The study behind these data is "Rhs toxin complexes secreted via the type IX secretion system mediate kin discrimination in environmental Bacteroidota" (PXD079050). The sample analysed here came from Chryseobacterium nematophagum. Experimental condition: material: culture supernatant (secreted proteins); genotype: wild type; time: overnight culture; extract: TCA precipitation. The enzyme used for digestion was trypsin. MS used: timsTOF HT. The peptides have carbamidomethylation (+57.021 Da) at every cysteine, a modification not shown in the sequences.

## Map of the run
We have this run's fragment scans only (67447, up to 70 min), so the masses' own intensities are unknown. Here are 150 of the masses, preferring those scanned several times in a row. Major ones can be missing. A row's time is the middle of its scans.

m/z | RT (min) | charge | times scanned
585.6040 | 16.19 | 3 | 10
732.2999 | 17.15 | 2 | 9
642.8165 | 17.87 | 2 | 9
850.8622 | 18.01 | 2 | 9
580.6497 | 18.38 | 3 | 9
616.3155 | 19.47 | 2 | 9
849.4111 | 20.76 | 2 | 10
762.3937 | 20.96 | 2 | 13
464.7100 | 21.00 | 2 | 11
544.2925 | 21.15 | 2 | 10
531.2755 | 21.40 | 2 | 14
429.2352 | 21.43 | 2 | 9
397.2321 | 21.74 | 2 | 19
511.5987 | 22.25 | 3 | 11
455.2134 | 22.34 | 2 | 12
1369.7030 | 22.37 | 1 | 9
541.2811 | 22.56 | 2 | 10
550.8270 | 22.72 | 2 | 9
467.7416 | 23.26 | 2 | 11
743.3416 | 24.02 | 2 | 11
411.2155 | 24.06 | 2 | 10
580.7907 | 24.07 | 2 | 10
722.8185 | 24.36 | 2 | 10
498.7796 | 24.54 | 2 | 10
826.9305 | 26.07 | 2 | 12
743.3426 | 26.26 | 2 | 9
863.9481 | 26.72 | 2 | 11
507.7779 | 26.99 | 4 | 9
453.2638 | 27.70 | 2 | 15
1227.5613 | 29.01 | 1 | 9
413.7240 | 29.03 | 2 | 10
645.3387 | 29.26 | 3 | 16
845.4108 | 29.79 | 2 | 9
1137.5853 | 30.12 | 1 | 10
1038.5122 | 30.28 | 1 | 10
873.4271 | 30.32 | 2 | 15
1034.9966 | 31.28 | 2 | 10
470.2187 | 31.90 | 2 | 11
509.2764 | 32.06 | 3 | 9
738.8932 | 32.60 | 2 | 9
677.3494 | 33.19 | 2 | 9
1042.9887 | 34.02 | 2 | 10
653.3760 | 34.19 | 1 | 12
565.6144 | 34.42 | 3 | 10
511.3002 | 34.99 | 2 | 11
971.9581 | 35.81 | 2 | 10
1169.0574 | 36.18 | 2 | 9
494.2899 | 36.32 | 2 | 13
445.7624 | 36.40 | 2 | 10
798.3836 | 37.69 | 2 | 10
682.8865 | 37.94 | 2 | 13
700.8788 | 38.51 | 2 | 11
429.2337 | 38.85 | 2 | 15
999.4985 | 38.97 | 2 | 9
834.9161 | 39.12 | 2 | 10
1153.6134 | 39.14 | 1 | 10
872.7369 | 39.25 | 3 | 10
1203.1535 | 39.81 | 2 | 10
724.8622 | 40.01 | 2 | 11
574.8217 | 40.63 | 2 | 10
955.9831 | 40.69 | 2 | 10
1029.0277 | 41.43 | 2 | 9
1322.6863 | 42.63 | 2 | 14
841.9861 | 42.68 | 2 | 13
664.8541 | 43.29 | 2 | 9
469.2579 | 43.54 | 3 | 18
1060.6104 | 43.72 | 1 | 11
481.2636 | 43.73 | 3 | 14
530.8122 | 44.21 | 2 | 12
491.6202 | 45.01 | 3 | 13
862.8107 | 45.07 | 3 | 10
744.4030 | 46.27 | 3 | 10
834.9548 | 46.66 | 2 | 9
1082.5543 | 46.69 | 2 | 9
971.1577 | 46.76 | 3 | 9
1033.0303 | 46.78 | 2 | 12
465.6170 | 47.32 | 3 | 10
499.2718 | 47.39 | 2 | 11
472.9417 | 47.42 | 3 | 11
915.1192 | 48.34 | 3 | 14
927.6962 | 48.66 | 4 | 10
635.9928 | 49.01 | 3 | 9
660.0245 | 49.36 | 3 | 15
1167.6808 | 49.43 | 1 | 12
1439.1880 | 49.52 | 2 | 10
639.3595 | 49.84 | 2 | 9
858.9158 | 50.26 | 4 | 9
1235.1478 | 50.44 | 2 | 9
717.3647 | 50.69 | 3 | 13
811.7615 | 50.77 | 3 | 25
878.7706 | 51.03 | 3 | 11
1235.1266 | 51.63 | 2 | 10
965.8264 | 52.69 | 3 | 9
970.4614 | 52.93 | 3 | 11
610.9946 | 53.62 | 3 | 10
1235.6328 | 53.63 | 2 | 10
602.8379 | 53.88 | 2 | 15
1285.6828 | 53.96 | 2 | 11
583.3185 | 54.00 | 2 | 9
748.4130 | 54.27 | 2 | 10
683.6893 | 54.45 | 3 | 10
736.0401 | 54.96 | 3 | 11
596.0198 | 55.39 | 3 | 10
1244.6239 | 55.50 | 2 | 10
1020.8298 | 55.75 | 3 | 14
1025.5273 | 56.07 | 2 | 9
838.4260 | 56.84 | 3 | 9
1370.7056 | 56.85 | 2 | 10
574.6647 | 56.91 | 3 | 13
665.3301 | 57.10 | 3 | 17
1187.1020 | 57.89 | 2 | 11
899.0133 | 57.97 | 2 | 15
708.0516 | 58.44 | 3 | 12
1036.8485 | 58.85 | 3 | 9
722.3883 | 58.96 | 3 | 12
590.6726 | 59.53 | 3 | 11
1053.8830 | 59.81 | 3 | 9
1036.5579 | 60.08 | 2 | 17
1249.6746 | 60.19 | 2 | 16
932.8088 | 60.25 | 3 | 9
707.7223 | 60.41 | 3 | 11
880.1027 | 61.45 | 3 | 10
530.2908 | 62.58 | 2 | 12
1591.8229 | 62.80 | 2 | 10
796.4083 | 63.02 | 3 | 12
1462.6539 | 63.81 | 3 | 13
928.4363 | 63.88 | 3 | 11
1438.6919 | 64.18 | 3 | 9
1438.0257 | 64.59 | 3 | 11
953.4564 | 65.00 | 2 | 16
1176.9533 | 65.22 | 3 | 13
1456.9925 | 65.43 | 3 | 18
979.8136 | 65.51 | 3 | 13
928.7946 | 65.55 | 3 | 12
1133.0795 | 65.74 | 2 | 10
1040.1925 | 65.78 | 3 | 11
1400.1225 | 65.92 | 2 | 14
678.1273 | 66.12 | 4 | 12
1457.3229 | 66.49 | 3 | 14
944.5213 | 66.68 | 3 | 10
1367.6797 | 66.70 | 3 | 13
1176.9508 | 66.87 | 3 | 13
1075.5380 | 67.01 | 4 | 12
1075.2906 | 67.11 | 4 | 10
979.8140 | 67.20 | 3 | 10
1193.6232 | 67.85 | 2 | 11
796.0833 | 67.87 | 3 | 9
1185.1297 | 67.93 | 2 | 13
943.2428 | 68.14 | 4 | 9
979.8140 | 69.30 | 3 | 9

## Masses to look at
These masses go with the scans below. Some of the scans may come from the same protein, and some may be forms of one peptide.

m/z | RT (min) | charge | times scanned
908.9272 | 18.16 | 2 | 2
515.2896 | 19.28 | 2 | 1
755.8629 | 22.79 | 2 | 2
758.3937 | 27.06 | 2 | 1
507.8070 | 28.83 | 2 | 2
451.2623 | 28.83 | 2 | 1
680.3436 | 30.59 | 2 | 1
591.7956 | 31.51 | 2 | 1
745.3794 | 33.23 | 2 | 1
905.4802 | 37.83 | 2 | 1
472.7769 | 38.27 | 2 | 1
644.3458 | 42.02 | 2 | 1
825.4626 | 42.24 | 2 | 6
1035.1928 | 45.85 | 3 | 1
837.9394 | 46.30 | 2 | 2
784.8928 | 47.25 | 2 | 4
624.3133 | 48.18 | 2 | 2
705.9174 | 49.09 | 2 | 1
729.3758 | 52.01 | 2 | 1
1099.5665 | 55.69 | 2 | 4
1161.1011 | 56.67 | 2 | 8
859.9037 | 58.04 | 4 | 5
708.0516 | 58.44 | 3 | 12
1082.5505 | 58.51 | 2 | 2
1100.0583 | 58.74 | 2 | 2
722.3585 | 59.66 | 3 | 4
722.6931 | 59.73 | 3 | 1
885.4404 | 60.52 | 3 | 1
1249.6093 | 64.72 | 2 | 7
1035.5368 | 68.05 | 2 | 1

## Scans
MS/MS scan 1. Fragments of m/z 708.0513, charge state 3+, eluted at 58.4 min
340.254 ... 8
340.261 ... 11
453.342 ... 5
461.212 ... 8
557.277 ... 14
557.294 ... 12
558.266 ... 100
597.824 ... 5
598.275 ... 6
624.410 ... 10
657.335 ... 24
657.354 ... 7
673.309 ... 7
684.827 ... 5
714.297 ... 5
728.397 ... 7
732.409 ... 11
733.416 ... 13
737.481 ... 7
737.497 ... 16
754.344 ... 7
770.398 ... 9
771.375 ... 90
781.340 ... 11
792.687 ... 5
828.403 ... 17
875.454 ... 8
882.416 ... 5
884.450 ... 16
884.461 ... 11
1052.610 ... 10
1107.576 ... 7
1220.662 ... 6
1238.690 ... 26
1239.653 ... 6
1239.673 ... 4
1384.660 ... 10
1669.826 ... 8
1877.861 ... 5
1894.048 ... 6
Leading candidate: no reliable match
A peptide near this m/z would explain some peaks: IIILGNLGGSNWINVPNNGR, charge 3, m/z 707.72; its peaks: b3 340.261, b4 453.342, y5 557.277, b6 624.410, b7 737.497, b11 1052.610, b12 1238.690

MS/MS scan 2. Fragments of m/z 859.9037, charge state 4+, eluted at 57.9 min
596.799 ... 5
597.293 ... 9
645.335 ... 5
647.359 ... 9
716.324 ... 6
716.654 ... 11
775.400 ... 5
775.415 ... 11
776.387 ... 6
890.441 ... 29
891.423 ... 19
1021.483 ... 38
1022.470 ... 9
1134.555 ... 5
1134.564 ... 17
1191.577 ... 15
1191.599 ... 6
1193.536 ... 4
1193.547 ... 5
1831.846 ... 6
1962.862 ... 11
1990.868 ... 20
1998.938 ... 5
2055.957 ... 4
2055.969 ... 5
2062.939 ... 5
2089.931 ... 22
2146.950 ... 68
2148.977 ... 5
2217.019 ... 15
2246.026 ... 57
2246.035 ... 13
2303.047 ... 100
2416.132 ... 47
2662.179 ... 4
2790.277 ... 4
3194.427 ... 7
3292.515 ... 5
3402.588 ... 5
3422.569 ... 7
Leading candidate: not identified

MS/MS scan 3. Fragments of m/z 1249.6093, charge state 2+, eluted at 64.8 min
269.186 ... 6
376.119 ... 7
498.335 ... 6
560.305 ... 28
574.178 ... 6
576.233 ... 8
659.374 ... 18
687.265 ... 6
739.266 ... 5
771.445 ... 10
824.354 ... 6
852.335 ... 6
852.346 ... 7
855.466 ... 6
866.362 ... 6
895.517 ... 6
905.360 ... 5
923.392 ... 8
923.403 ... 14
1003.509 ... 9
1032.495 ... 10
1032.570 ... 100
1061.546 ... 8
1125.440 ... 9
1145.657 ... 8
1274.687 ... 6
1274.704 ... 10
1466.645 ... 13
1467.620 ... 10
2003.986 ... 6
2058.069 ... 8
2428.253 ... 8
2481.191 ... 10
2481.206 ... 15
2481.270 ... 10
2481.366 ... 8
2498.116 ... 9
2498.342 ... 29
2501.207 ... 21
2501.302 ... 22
Leading candidate: MDELSEFASDVEIPYLVGENIK [0.90]
Ion assignments: y5 560.305, y6 659.374, y9 1032.570, y10 1145.657, y11 1274.704, b3 376.119, b5 576.233, b7 852.346, b8 923.392, b10 1125.440, b13 1466.645, b6-H2O 687.265, b8-H2O 905.360, a7 824.354

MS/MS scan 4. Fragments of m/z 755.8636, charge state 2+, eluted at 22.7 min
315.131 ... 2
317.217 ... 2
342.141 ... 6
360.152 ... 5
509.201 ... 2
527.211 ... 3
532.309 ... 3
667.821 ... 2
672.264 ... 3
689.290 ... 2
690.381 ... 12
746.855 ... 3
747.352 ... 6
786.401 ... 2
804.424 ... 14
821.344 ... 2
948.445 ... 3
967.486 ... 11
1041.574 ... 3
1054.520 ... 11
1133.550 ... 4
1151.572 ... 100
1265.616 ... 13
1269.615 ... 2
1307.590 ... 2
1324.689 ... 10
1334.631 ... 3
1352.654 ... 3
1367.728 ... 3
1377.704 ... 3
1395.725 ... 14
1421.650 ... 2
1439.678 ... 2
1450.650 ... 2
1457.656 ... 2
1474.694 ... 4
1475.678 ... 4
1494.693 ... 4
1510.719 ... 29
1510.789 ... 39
Leading candidate: unknown

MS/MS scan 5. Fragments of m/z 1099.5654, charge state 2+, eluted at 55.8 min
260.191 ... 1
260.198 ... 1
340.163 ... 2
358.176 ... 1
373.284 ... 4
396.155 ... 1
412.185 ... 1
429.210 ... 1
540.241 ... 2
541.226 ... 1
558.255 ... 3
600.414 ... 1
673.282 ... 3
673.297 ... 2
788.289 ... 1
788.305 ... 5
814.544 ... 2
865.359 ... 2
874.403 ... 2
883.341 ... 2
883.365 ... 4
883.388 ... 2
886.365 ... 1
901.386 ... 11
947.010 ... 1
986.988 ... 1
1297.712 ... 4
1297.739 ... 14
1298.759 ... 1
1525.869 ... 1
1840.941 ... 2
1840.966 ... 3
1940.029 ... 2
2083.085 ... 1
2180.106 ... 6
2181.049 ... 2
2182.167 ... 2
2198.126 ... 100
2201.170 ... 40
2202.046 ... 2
Leading candidate: NGSVAEDDLPQEELTNIILK [0.99]
Ion assignments: y2 260.198, y3 373.284, y5 600.414, y7 814.544, y11 1297.739, y13 1525.869, y16 1840.966, y17 1940.029, b4 358.176, b5 429.210, b6 558.255, b7 673.282, b8 788.305, b9 901.386, b4-H2O 340.163, b5-NH3 412.185, b6-H2O 540.241, b6-NH3 541.226, b9-H2O 883.388, precursor 2198.126

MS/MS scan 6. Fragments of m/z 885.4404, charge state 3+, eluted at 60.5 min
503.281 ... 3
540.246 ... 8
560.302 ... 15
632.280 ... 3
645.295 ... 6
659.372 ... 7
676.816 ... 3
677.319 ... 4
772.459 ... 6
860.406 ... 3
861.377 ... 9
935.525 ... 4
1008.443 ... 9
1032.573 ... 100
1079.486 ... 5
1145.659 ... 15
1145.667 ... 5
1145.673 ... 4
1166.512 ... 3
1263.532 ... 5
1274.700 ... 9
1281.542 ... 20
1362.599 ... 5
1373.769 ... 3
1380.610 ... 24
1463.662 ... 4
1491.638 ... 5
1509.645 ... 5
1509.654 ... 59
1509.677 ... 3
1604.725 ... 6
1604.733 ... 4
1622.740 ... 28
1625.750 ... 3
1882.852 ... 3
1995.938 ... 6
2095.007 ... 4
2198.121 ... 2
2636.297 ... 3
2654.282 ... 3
Relative to scan 3, the neutral mass is about 156.10 Da heavier. Shared peaks include scan 3's y5, y6, y9, y10 and y11. Shifted by that mass: scan 3's b7 to 1008.443 (b8 here), b8 to 1079.486 (b9 here), b10 to 1281.542 (b11 here), b13 to 1622.740 (b14 here).
Leading candidate: RMDELSEFASDVEIPYLVGENIK [0.99]
Ion assignments: y4 503.281, y5 560.302, y6 659.372, y7 772.459, y8 935.525, y9 1032.573, y10 1145.659, y11 1274.700, y12 1373.769, b7 861.377, b8 1008.443, b9 1079.486, b9++ 540.246, b10 1166.512, b11 1281.542, b12 1380.610, b13 1509.654, b14 1622.740, b15++ 860.406, b16 1882.852, b17 1995.938, b18 2095.007, b11-H2O 1263.532, b12-H2O 1362.599, b13-H2O 1491.638, b14-H2O 1604.725

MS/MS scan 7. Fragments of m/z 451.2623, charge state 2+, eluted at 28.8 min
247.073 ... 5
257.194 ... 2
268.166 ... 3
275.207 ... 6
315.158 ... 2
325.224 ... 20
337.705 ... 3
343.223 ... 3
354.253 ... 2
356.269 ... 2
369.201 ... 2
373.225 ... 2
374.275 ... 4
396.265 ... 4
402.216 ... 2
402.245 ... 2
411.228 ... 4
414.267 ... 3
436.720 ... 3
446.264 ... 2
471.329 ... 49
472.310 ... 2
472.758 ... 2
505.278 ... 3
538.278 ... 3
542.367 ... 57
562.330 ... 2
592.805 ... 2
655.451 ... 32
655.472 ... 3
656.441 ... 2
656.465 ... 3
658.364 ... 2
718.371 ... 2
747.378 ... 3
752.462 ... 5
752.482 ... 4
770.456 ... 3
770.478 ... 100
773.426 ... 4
Leading candidate: MDIAPVKK [0.99]
Ion assignments: y2 275.207, y3 374.275, y4 471.329, y5 542.367, y6 655.451, y7 770.478, b2 247.073, y7-H2O 752.462, b7-H2O++ 369.201, int(APV) 268.166, int(PVK) 325.224

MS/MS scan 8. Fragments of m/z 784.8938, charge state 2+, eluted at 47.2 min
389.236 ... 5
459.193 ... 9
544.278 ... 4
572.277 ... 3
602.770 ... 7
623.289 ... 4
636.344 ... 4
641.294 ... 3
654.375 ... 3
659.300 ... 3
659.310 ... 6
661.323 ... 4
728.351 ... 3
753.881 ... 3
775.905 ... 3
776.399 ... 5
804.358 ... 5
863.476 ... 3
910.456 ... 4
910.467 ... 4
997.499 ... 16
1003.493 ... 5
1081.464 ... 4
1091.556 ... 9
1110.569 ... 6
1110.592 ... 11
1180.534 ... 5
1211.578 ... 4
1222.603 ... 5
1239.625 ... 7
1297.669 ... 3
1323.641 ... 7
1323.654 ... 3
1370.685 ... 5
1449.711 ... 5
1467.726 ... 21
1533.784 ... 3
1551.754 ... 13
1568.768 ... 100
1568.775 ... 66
Leading candidate: TPMELSYMQVEKI [0.99]
Ion assignments: y3 389.236, y7 910.467, y8 997.499, y9 1110.592, y10 1239.625, y11 1370.685, y12 1467.726, b4 459.193, b5 572.277, b6 659.310, b9 1081.464, b10 1180.534, y10-NH3 1222.603, y12-H2O 1449.711, b6-H2O 641.294, b7-H2O 804.358, a5 544.278, precursor 1568.768
Apparently also in the isolation window: LMTMGGNNLSFIGGR, charge 2, m/z 784.39; its peaks: y6 636.344, y8 863.476, y11 1091.556, y13 1323.654

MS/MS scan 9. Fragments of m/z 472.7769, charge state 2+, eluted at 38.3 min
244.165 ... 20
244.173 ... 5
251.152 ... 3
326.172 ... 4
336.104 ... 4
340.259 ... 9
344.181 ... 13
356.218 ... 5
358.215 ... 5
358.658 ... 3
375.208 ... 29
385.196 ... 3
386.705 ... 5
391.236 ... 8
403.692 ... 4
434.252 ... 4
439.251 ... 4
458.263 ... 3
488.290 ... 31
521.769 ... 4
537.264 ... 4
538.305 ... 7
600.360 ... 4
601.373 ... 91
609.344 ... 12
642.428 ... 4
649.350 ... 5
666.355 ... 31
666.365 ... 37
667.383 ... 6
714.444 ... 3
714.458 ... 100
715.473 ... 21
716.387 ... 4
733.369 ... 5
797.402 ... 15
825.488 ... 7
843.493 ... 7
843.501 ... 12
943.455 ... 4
Leading candidate: TEIIIMPK [0.99]
Ion assignments: y2 244.165, y3 375.208, y4 488.290, y5 601.373, y6 714.458, y7 843.501, b3 344.181, y7-H2O 825.488, b3-H2O 326.172, b4-H2O 439.251, int(III) 340.259, int(EII) 356.218, int(IIM) 358.215

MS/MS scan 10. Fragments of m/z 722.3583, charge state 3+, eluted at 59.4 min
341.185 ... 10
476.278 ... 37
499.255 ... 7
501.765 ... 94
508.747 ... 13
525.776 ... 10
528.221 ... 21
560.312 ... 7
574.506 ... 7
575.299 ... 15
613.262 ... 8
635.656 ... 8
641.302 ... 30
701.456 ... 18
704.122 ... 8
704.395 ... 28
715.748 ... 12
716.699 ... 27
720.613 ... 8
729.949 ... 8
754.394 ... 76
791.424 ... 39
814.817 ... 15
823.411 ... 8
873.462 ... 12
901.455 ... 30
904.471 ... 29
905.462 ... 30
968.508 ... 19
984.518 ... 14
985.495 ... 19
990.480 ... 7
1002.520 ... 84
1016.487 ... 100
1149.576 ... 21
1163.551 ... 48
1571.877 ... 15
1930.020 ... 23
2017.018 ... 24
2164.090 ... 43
Leading candidate: NEHFLIFN(+0.98)FPNSDISLTR [0.99]
Ion assignments: y4 476.278, y6 704.395, y7 791.424, y8 905.462, y9 1002.520, y9++ 501.765, y10 1149.576, y10++ 575.299, b4 528.221, b5 641.302, b6 754.394, b7 901.455, b8 1016.487, b8++ 508.747, b9 1163.551, y9-H2O 984.518, y9-NH3 985.495, a7 873.462

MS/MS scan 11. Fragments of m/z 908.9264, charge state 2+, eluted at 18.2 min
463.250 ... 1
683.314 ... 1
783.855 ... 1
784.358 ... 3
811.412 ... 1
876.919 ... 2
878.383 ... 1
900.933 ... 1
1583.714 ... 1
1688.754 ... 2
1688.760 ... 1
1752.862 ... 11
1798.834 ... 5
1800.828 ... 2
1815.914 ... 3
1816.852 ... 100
Leading candidate: HLGM(+15.99)IDKQGNEDTQSK [0.90]
Ion assignments: y4 463.250, y8 878.383, y14++ 783.855, b6 683.314, b7 811.412, b14 1583.714, precursor 1816.852

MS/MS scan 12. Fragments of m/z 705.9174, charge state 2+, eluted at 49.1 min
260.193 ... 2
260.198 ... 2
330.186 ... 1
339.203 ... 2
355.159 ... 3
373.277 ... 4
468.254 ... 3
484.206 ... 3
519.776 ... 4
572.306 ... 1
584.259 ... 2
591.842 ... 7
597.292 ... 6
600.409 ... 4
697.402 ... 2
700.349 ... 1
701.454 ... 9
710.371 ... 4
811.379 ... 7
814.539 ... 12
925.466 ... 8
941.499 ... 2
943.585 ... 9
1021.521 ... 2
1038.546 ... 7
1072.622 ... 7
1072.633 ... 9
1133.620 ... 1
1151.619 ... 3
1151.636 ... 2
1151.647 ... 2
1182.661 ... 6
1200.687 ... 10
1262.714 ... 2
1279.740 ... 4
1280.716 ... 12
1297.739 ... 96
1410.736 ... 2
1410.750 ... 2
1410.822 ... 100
Relative to scan 5, this peptide measures about 787.30 Da lighter. Recurring here: scan 5's y2, y3, y5, y7 and y11.
Leading candidate: LPQEELTNIILK [0.99]
Ion assignments: y2 260.198, y3 373.277, y5 600.409, y6 701.454, y7 814.539, y8 943.585, y9 1072.622, y10 1200.687, y11 1297.739, b3 339.203, b5 597.292, b6 710.371, b8 925.466, b9 1038.546, b10 1151.636, y10-H2O 1182.661, y10-H2O++ 591.842, y11-H2O 1279.740, y11-NH3 1280.716, b9-NH3 1021.521, b10-H2O 1133.620, precursor-NH3++ 697.402, precursor 1410.822, int(PQE) 355.159, int(PQEE) 484.206

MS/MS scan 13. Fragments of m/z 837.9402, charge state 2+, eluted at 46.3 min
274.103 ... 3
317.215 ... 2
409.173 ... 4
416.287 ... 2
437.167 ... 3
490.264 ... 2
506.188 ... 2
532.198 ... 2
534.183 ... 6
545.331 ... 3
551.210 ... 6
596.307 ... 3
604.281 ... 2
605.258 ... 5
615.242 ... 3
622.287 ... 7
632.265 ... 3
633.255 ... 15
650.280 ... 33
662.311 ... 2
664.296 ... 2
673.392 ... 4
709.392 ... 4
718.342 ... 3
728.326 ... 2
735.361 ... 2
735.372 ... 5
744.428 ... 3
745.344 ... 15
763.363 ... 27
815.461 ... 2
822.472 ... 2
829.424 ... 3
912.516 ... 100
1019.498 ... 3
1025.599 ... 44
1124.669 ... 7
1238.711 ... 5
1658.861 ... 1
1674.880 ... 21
Leading candidate: TGDYNVLPAAQEVLGK [0.99]
Ion assignments: y3 317.215, y4 416.287, y5 545.331, y6 673.392, y7 744.428, y8 815.461, y9 912.516, y10 1025.599, y11 1124.669, y12 1238.711, b3 274.103, b4 437.167, b5 551.210, b6 650.280, b7 763.363, b5-NH3 534.183, b6-H2O 632.265, b6-NH3 633.255, a4 409.173, a6 622.287, a7 735.372, precursor-NH3++ 829.424, precursor 1674.880, int(YNVL) 490.264, int(PAAQEV) 596.307

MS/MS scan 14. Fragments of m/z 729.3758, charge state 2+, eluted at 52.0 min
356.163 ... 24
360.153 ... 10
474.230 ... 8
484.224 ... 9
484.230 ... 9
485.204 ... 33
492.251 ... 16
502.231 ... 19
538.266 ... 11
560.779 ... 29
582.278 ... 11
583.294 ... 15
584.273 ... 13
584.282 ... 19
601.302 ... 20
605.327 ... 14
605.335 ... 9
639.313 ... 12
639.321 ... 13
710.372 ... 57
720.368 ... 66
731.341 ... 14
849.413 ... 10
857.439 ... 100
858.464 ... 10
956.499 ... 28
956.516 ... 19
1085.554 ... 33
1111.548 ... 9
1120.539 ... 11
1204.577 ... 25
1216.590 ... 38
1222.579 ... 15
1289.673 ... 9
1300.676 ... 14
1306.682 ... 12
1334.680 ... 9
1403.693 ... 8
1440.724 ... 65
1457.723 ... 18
Leading candidate: QLMEVFKFDTIS [0.99]
Ion assignments: y5 582.278, y6 710.372, y7 857.439, y8 956.516, y9 1085.554, y10 1216.590, b4 502.231, b5 601.302, b3-NH3 356.163, b4-H2O 484.224, b4-NH3 485.204, b5-H2O 583.294, b5-NH3 584.273, b6-NH3 731.341, b7-H2O 858.464, b9-H2O 1120.539, b9-H2O++ 560.779, b10-NH3 1222.579, b11-H2O 1334.680, precursor-H2O++ 720.368, int(FKFD) 538.266

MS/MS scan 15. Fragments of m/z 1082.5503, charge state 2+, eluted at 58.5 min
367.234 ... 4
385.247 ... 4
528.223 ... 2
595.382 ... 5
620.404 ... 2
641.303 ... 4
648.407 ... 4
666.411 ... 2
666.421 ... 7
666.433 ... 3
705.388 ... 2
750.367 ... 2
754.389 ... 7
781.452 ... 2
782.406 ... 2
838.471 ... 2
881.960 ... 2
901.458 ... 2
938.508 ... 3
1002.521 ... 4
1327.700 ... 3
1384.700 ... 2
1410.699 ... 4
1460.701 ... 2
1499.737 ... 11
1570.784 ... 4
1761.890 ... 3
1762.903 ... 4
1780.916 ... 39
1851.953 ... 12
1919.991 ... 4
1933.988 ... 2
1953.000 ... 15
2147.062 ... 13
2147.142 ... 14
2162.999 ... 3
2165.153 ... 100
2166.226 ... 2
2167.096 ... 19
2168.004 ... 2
Against scan 10, this peptide measures about 0.97 Da lighter. Recurring here: scan 10's b4, b5, b6, b7 and y9.
Leading candidate: NEHFLIFNFPNSDISLTR [0.90]
Ion assignments: y9 1002.521, y12 1410.699, b4 528.223, b5 641.303, b6 754.389, b7 901.458, b12 1460.701

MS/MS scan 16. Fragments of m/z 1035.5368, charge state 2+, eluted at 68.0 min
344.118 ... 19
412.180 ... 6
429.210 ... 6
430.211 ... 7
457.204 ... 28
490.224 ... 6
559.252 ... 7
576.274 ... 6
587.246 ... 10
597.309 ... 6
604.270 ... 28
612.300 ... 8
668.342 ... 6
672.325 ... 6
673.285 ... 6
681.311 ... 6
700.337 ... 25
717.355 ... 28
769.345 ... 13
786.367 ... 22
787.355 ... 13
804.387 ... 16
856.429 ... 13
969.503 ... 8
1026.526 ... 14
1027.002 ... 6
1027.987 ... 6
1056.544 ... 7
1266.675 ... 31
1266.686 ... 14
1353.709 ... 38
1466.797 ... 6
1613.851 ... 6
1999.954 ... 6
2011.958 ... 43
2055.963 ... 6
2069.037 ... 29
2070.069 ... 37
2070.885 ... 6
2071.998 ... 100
Leading candidate: NDNIFLSPLSISTAFAMTK [0.99]
Ion assignments: y5 597.309, y6 668.342, y8 856.429, y9 969.503, y10 1056.544, y12 1266.675, y13 1353.709, y14 1466.797, y15 1613.851, b3 344.118, b4 457.204, b5 604.270, b6 717.355, b7 804.387, b5-NH3 587.246, b6-NH3 700.337, b7-H2O 786.367, b7-NH3 787.355, a4 429.210, a5 576.274, precursor-H2O++ 1026.526, precursor-NH3++ 1027.002

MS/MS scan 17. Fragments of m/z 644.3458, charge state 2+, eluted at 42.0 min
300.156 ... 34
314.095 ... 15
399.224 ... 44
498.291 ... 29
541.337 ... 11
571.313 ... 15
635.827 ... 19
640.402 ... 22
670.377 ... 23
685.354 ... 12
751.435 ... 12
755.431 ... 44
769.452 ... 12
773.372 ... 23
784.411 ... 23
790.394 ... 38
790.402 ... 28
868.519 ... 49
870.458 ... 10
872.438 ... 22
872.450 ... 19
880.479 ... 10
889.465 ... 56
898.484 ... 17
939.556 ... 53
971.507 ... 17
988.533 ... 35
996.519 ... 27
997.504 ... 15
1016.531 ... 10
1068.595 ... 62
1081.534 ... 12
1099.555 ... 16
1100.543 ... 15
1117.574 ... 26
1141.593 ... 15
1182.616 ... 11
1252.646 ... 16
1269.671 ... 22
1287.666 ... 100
Leading candidate: GLEVVKELAENS [0.99]
Ion assignments: y7 790.394, y8 889.465, y9 988.533, y10 1117.574, b3 300.156, b4 399.224, b5 498.291, b7 755.431, b8 868.519, b9 939.556, b10 1068.595, y7-NH3 773.372, y8-NH3 872.438, y9-NH3 971.507, y10-H2O 1099.555, y10-NH3 1100.543, precursor-NH3++ 635.827

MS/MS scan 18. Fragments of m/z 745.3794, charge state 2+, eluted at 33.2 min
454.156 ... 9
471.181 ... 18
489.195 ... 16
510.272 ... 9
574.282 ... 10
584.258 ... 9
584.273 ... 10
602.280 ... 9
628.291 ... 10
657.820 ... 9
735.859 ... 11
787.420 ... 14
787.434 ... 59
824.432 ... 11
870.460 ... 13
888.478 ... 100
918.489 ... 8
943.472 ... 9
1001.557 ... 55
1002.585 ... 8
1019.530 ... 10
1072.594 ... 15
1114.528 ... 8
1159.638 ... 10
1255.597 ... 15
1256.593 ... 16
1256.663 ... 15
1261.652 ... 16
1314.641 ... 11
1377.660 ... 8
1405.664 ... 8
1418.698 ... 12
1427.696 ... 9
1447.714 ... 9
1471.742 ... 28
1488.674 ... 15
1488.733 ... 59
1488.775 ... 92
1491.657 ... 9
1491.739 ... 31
Leading candidate: SQ(+0.98)NSALTGENNLLK [0.75]; SQN(+0.98)SALTGENNLLK [0.15]
Localization is not certain.
Ion assignments, assuming the first: y7 787.434, y8 888.478, y9 1001.557, y10 1072.594, y11 1159.638, b5 489.195, b6 602.280, y8-H2O 870.460, y12-NH3 1256.663, b5-H2O 471.181, b6-H2O 584.273, a6 574.282

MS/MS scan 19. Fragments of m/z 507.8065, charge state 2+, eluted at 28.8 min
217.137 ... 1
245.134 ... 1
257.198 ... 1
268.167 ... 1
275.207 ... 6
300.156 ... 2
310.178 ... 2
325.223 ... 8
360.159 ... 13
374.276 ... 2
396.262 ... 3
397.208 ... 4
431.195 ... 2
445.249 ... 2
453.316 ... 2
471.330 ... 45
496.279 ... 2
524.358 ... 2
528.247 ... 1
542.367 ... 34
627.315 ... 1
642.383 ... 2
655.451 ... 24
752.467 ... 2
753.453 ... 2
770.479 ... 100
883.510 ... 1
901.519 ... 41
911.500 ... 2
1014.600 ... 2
Compared with scan 7, the neutral mass is about 113.09 Da heavier. The peaks in common include scan 7's y2, y3, y4, y5, y6 and y7. Moved by the same mass: scan 7's b2 to 360.159 (b3 here).
Leading candidate: LMDIAPVKK [0.99]
Ion assignments: y2 275.207, y3 374.276, y4 471.330, y5 542.367, y6 655.451, y7 770.479, y8 901.519, b2 245.134, b3 360.159, y2-H2O 257.198, y4-H2O 453.316, y7-H2O 752.467, y7-NH3 753.453, y8-H2O 883.510, a2 217.137, precursor 1014.600, int(APV) 268.167, int(DIA) 300.156, int(PVK) 325.223, int(APVK) 396.262, int(DIAP) 397.208, int(MDIA) 431.195

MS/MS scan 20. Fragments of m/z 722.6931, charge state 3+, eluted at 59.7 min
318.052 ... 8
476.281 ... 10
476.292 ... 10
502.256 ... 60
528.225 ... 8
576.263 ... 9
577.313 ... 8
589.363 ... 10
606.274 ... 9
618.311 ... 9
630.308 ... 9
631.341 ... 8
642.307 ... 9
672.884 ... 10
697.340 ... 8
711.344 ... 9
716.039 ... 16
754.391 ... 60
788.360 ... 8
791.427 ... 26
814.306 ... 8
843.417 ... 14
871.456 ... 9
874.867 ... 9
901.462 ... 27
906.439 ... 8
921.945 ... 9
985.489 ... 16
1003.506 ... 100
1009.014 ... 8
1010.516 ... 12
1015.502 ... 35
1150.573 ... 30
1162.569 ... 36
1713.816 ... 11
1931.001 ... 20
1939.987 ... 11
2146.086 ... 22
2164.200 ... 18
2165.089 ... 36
Leading candidate: NEHFLIFNFPN(+0.98)SDISLTR at M+1 [0.90]
Ion assignments: y4 476.281, y5 589.363, y7 791.427, y8 906.439, y9 1003.506, y9++ 502.256, y10 1150.573, b4 528.225, b6 754.391, b7 901.462, b8 1015.502, b9 1162.569, b10++ 630.308, y9-H2O 985.489, y12-H2O++ 697.340

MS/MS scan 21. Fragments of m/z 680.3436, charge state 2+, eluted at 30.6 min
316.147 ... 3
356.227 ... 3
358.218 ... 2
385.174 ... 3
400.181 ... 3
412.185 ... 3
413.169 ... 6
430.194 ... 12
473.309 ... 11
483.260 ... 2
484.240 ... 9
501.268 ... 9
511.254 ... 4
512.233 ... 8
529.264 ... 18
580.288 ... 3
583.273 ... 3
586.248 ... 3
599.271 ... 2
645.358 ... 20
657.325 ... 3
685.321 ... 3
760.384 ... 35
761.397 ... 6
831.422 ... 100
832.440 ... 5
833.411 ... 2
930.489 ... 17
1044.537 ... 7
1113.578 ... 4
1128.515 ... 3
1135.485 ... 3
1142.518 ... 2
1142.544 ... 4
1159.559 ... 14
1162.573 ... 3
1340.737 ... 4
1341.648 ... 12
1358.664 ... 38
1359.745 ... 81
Leading candidate: SLDNVADGDVQVK [0.99]
Ion assignments: y4 473.309, y6 645.358, y7 760.384, y8 831.422, y9 930.489, y10 1044.537, y11 1159.559, y11++ 580.288, b3 316.147, b4 430.194, b5 529.264, y3-H2O 356.227, y11-NH3 1142.544, b4-H2O 412.185, b4-NH3 413.169, b5-H2O 511.254, b5-NH3 512.233, b6-NH3 583.273, a5 501.268, int(DNVA) 400.181

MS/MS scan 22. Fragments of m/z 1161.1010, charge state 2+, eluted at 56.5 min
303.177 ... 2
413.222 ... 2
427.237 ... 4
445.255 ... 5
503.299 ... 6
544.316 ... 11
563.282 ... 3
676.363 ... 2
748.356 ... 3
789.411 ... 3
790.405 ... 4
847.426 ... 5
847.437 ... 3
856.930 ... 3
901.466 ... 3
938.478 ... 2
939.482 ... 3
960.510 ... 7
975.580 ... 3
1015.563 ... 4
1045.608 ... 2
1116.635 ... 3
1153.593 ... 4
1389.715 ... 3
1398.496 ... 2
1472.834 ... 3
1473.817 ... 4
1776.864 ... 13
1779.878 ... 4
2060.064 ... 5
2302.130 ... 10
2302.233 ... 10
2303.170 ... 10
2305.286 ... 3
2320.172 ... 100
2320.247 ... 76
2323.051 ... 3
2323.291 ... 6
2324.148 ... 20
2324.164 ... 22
Leading candidate: AFLEVNEEGSEAAASTVISIAGR [0.60]; something unlisted [0.40]
Ion assignments: y3 303.177, y5 503.299, y11 1045.608, y12 1116.635, y15 1389.715
Apparently also in the isolation window: IYNATGQVISSGIILNNSIDVK, charge 2, m/z 1160.13; its peaks: b5 563.282, y7 789.411, b8 847.426, b9 960.510, y14 1472.834

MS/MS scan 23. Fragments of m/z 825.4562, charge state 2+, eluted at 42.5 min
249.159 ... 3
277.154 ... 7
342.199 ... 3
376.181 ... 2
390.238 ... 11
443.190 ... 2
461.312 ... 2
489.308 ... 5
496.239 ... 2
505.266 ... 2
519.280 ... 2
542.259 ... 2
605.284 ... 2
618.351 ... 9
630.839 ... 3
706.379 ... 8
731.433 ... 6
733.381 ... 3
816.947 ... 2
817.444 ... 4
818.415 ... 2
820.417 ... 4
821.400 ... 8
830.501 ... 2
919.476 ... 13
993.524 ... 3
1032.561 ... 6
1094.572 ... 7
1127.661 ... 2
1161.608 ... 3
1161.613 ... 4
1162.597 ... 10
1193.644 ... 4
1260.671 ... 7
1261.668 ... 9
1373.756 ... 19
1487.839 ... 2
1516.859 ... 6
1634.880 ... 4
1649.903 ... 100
Leading candidate: LYIN(+0.98)IGAGYYVFKK [0.55]; something unlisted [0.45]
Ion assignments: y9 1032.561, y11 1260.671, y11++ 630.839, y12 1373.756, b2 277.154, b3 390.238, b4 505.266, b5 618.351, a2 249.159, precursor-NH3++ 816.947, precursor 1649.903, precursor-NH3++ 13C 817.444, y11 13C 1261.668

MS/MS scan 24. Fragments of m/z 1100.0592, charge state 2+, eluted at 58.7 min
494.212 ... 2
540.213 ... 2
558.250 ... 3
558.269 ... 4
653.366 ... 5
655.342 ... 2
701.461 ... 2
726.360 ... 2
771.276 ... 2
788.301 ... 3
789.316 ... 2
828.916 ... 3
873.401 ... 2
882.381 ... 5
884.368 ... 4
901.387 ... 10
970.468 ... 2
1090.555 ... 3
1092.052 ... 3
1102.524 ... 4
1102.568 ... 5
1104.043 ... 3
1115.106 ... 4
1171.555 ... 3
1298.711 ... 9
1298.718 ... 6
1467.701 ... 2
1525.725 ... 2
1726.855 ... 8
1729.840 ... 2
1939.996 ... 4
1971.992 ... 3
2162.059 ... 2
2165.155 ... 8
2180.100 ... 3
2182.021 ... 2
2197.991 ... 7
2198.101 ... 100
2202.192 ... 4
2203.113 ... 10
Leading candidate: NGSVAEDDLPQ(+0.98)EELTNIILK [0.45]; NGSVAEDDLPQEELTN(+0.98)IILK [0.05]; something unlisted [0.50]
Localization is not certain.
Ion assignments, assuming the first: y11 1298.718, b6 558.250, b8 788.301, b9 901.387, b8-NH3 771.276, b9-NH3 884.368

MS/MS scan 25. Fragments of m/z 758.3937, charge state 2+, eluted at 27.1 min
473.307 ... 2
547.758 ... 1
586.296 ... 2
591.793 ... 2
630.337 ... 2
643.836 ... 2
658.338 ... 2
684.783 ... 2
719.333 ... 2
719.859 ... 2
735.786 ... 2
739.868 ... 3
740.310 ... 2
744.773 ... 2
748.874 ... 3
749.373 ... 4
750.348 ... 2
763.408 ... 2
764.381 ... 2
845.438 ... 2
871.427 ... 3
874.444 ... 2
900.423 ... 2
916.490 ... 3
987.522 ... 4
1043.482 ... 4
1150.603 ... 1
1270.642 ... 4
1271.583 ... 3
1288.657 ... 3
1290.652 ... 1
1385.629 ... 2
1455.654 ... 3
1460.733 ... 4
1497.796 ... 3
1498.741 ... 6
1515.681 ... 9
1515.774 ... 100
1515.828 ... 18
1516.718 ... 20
Leading candidate: RSLDNVADGDVQVK [0.60]; something unlisted [0.40]
Ion assignments: y4 473.307, b5 586.296, b8 871.427, b10 1043.482, precursor-H2O++ 749.373, precursor 1515.774

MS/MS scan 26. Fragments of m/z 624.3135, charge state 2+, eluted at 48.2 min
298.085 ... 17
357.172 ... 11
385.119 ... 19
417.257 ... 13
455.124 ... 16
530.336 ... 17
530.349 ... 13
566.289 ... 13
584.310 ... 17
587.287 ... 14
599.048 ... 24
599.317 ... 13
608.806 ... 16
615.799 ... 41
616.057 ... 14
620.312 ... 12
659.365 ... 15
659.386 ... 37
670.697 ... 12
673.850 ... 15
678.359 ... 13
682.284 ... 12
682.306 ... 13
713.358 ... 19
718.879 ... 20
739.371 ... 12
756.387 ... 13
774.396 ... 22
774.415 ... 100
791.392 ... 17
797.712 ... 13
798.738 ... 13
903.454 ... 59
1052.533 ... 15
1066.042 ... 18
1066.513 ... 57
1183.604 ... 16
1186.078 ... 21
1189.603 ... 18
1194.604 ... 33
Leading candidate: no confident match

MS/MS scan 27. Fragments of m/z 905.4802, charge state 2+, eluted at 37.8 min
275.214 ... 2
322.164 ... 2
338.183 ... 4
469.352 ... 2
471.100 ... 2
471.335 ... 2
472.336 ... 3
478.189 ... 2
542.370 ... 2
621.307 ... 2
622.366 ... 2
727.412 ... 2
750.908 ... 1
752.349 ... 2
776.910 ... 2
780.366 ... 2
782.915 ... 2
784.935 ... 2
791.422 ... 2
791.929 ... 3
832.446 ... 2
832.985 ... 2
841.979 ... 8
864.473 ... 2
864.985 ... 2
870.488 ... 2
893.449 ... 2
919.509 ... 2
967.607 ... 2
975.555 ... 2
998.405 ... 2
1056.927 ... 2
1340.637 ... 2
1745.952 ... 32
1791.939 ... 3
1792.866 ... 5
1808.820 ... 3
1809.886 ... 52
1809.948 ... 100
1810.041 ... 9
Leading candidate: LDEFM(+15.99)KLM(+15.99)DIAPVKK [0.90]
Ion assignments: y4 471.335, y5 542.370, y13++ 791.422, b6 780.366, b7 893.449, y13-NH3++ 782.915, y13++ 13C 791.929

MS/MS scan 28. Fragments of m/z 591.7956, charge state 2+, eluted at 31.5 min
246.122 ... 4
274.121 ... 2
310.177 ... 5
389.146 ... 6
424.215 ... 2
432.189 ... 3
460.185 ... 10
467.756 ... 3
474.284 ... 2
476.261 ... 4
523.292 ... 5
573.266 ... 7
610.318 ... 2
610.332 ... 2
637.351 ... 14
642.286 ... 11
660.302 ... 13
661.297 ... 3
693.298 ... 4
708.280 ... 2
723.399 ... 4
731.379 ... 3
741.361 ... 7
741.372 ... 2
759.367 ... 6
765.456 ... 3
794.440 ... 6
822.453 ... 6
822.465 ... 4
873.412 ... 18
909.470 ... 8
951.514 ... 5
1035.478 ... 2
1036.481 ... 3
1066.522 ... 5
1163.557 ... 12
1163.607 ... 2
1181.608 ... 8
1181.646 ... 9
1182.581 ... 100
Leading candidate: QYD(-18.01)ALSVNYK [0.25]; something unlisted [0.75]
Ion assignments: y2 310.177, y3 424.215, y4 523.292, y5 610.318, y6 723.399, y7 794.440, b3 389.146, b4 460.185, b5 573.266, b6 660.302, b7 759.367, b8 873.412, b9 1036.481, b2-H2O 274.121, b6-H2O 642.286, b7-H2O 741.361, a4 432.189, precursor 1182.581

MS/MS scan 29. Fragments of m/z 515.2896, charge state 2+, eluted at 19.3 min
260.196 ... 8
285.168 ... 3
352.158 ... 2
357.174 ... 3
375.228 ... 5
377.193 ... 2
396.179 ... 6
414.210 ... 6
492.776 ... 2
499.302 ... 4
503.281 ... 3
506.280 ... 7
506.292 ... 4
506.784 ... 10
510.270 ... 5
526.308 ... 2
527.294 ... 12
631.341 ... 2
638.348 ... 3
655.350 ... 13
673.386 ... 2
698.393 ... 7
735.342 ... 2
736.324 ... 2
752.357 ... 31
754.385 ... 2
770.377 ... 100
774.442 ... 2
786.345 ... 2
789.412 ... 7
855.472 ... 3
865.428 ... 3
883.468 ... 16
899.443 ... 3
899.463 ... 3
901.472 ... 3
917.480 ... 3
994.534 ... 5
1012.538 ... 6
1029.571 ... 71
Leading candidate: QREIQDLK [0.99]
Ion assignments: y2 260.196, y3 375.228, y4 503.281, b2 285.168, b3 414.210, b4 527.294, b5 655.350, b6 770.377, b7 883.468, b4-NH3 510.270, b6-H2O 752.357, a4 499.302, a7 855.472, precursor-H2O++ 506.280, precursor-NH3++ 506.784, precursor 1029.571, int(IQD) 357.174

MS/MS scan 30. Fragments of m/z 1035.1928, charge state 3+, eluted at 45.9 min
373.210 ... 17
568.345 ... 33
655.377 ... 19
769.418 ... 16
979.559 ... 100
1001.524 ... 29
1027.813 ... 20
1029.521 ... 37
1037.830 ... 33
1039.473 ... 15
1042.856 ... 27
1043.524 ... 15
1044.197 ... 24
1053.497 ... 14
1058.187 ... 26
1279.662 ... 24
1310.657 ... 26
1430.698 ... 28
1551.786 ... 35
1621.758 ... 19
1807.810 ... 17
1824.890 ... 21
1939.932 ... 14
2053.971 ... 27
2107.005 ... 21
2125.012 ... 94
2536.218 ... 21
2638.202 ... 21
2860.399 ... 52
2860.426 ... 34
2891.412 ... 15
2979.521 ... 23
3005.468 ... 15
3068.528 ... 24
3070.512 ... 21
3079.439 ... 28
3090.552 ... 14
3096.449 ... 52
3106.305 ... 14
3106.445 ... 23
Leading candidate: VINDYDKYSVLIEGNTDNAPLNSPNLPK [0.90]
Ion assignments: y5 568.345, y6 655.377, y7 769.418, y9 979.559, y12 1279.662, y15 1551.786, y26 2891.412, b11 1310.657, b16 1824.890, b17 1939.932, b18 2053.971, b19 2125.012, b23 2536.218, b26 2860.399, b26++ 1430.698, b19-H2O 2107.005, precursor-NH3+++ 1029.521

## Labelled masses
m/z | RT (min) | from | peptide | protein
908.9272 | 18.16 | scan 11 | HLGM(+15.99)IDKQGNEDTQSK | SRPBCC domain-containing protein (A0A3M7L8Y8)
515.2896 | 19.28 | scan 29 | QREIQDLK | OmpA-like domain-containing protein (A0A3M7L6L2)
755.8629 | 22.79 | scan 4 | not assigned | -
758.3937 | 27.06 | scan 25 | RSLDNVADGDVQVK (uncertain) | OmpA-like domain-containing protein (A0A3M7L6L2), if the peptide is right
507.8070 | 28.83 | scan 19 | LMDIAPVKK | OmpA-like domain-containing protein (A0A3M7L6L2)
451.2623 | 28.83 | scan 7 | MDIAPVKK | OmpA-like domain-containing protein (A0A3M7L6L2)
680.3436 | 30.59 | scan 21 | SLDNVADGDVQVK | OmpA-like domain-containing protein (A0A3M7L6L2)
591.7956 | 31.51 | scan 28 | QYD(-18.01)ALSVNYK (only a guess) | OmpA-like domain-containing protein (A0A3M7L6L2), if the peptide is right
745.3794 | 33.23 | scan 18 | SQ(+0.98)NSALTGENNLLK (site uncertain) | OmpA-like domain-containing protein (A0A3M7L6L2)
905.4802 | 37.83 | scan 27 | LDEFM(+15.99)KLM(+15.99)DIAPVKK | OmpA-like domain-containing protein (A0A3M7L6L2)
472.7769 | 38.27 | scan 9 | TEIIIMPK | OmpA-like domain-containing protein (A0A3M7L6L2)
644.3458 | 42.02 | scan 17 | GLEVVKELAENS | SRPBCC domain-containing protein (A0A3M7L8Y8)
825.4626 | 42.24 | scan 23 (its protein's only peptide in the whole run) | LYIN(+0.98)IGAGYYVFKK (uncertain) | Acyloxyacyl hydrolase (A0A3M7L7X8), if the peptide is right (rests on one peptide)
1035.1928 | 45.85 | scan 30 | VINDYDKYSVLIEGNTDNAPLNSPNLPK | OmpA-like domain-containing protein (A0A3M7L6L2)
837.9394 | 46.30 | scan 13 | TGDYNVLPAAQEVLGK | OmpA-like domain-containing protein (A0A3M7L6L2)
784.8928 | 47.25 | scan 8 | TPMELSYMQVEKI | nusG
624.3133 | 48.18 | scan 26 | not assigned | -
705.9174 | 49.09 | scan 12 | LPQEELTNIILK | Uncharacterized protein (A0A3M7LB10)
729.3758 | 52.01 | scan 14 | QLMEVFKFDTIS | SERPINC1 of Bos taurus, a contaminant
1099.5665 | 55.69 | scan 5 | NGSVAEDDLPQEELTNIILK | Uncharacterized protein (A0A3M7LB10)
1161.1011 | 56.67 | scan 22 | AFLEVNEEGSEAAASTVISIAGR (uncertain) | SERPINC1 of Bos taurus, a contaminant, if the peptide is right
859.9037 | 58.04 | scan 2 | not assigned | -
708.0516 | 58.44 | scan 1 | not assigned | -
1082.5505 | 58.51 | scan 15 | NEHFLIFNFPNSDISLTR | Uncharacterized protein (A0A3M7LB10)
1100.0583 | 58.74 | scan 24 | NGSVAEDDLPQ(+0.98)EELTNIILK (only a guess) | Uncharacterized protein (A0A3M7LB10), if the peptide is right
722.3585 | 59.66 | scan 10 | NEHFLIFN(+0.98)FPNSDISLTR | Uncharacterized protein (A0A3M7LB10)
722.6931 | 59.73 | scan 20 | NEHFLIFNFPN(+0.98)SDISLTR at M+1 | Uncharacterized protein (A0A3M7LB10)
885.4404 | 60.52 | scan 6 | RMDELSEFASDVEIPYLVGENIK | nusG
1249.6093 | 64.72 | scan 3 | MDELSEFASDVEIPYLVGENIK | nusG
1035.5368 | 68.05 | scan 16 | NDNIFLSPLSISTAFAMTK | SERPINC1 of Bos taurus, a contaminant

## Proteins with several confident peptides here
- Scans 3, 6 and 8: 3 peptides of Transcription termination/antitermination protein NusG (nusG, A0A3M7L621). These scans cover residues 112-134 and 168-180 of its 180 residues.
- Scans 5, 10, 12, 15 and 20: 3 peptides of Uncharacterized protein (D1632_06175, A0A3M7LB10). These scans cover residues 28-47 and 104-121 of its 198 residues. Scan 24 may belong here too.
- Scans 7, 9, 13, 18, 19, 21, 27, 29 and 30: 9 peptides of OmpA-like domain-containing protein (D1632_17665, A0A3M7L6L2). These scans cover residues 43-64, 126-138, 156-171, 175-202 and 256-278 of its 278 residues. Scans 25 and 28 may belong here too.
- Scans 11 and 17: 2 peptides of SRPBCC domain-containing protein (D1632_12785, A0A3M7L8Y8). These scans cover residues 77-92 and 136-147 of its 147 residues.
- Scans 14 and 16: 2 peptides of Antithrombin-III (SERPINC1, P41361, Bos taurus), a common contaminant. These scans cover residues 106-124 and 134-145 of its 465 residues. Scan 22 may belong here too.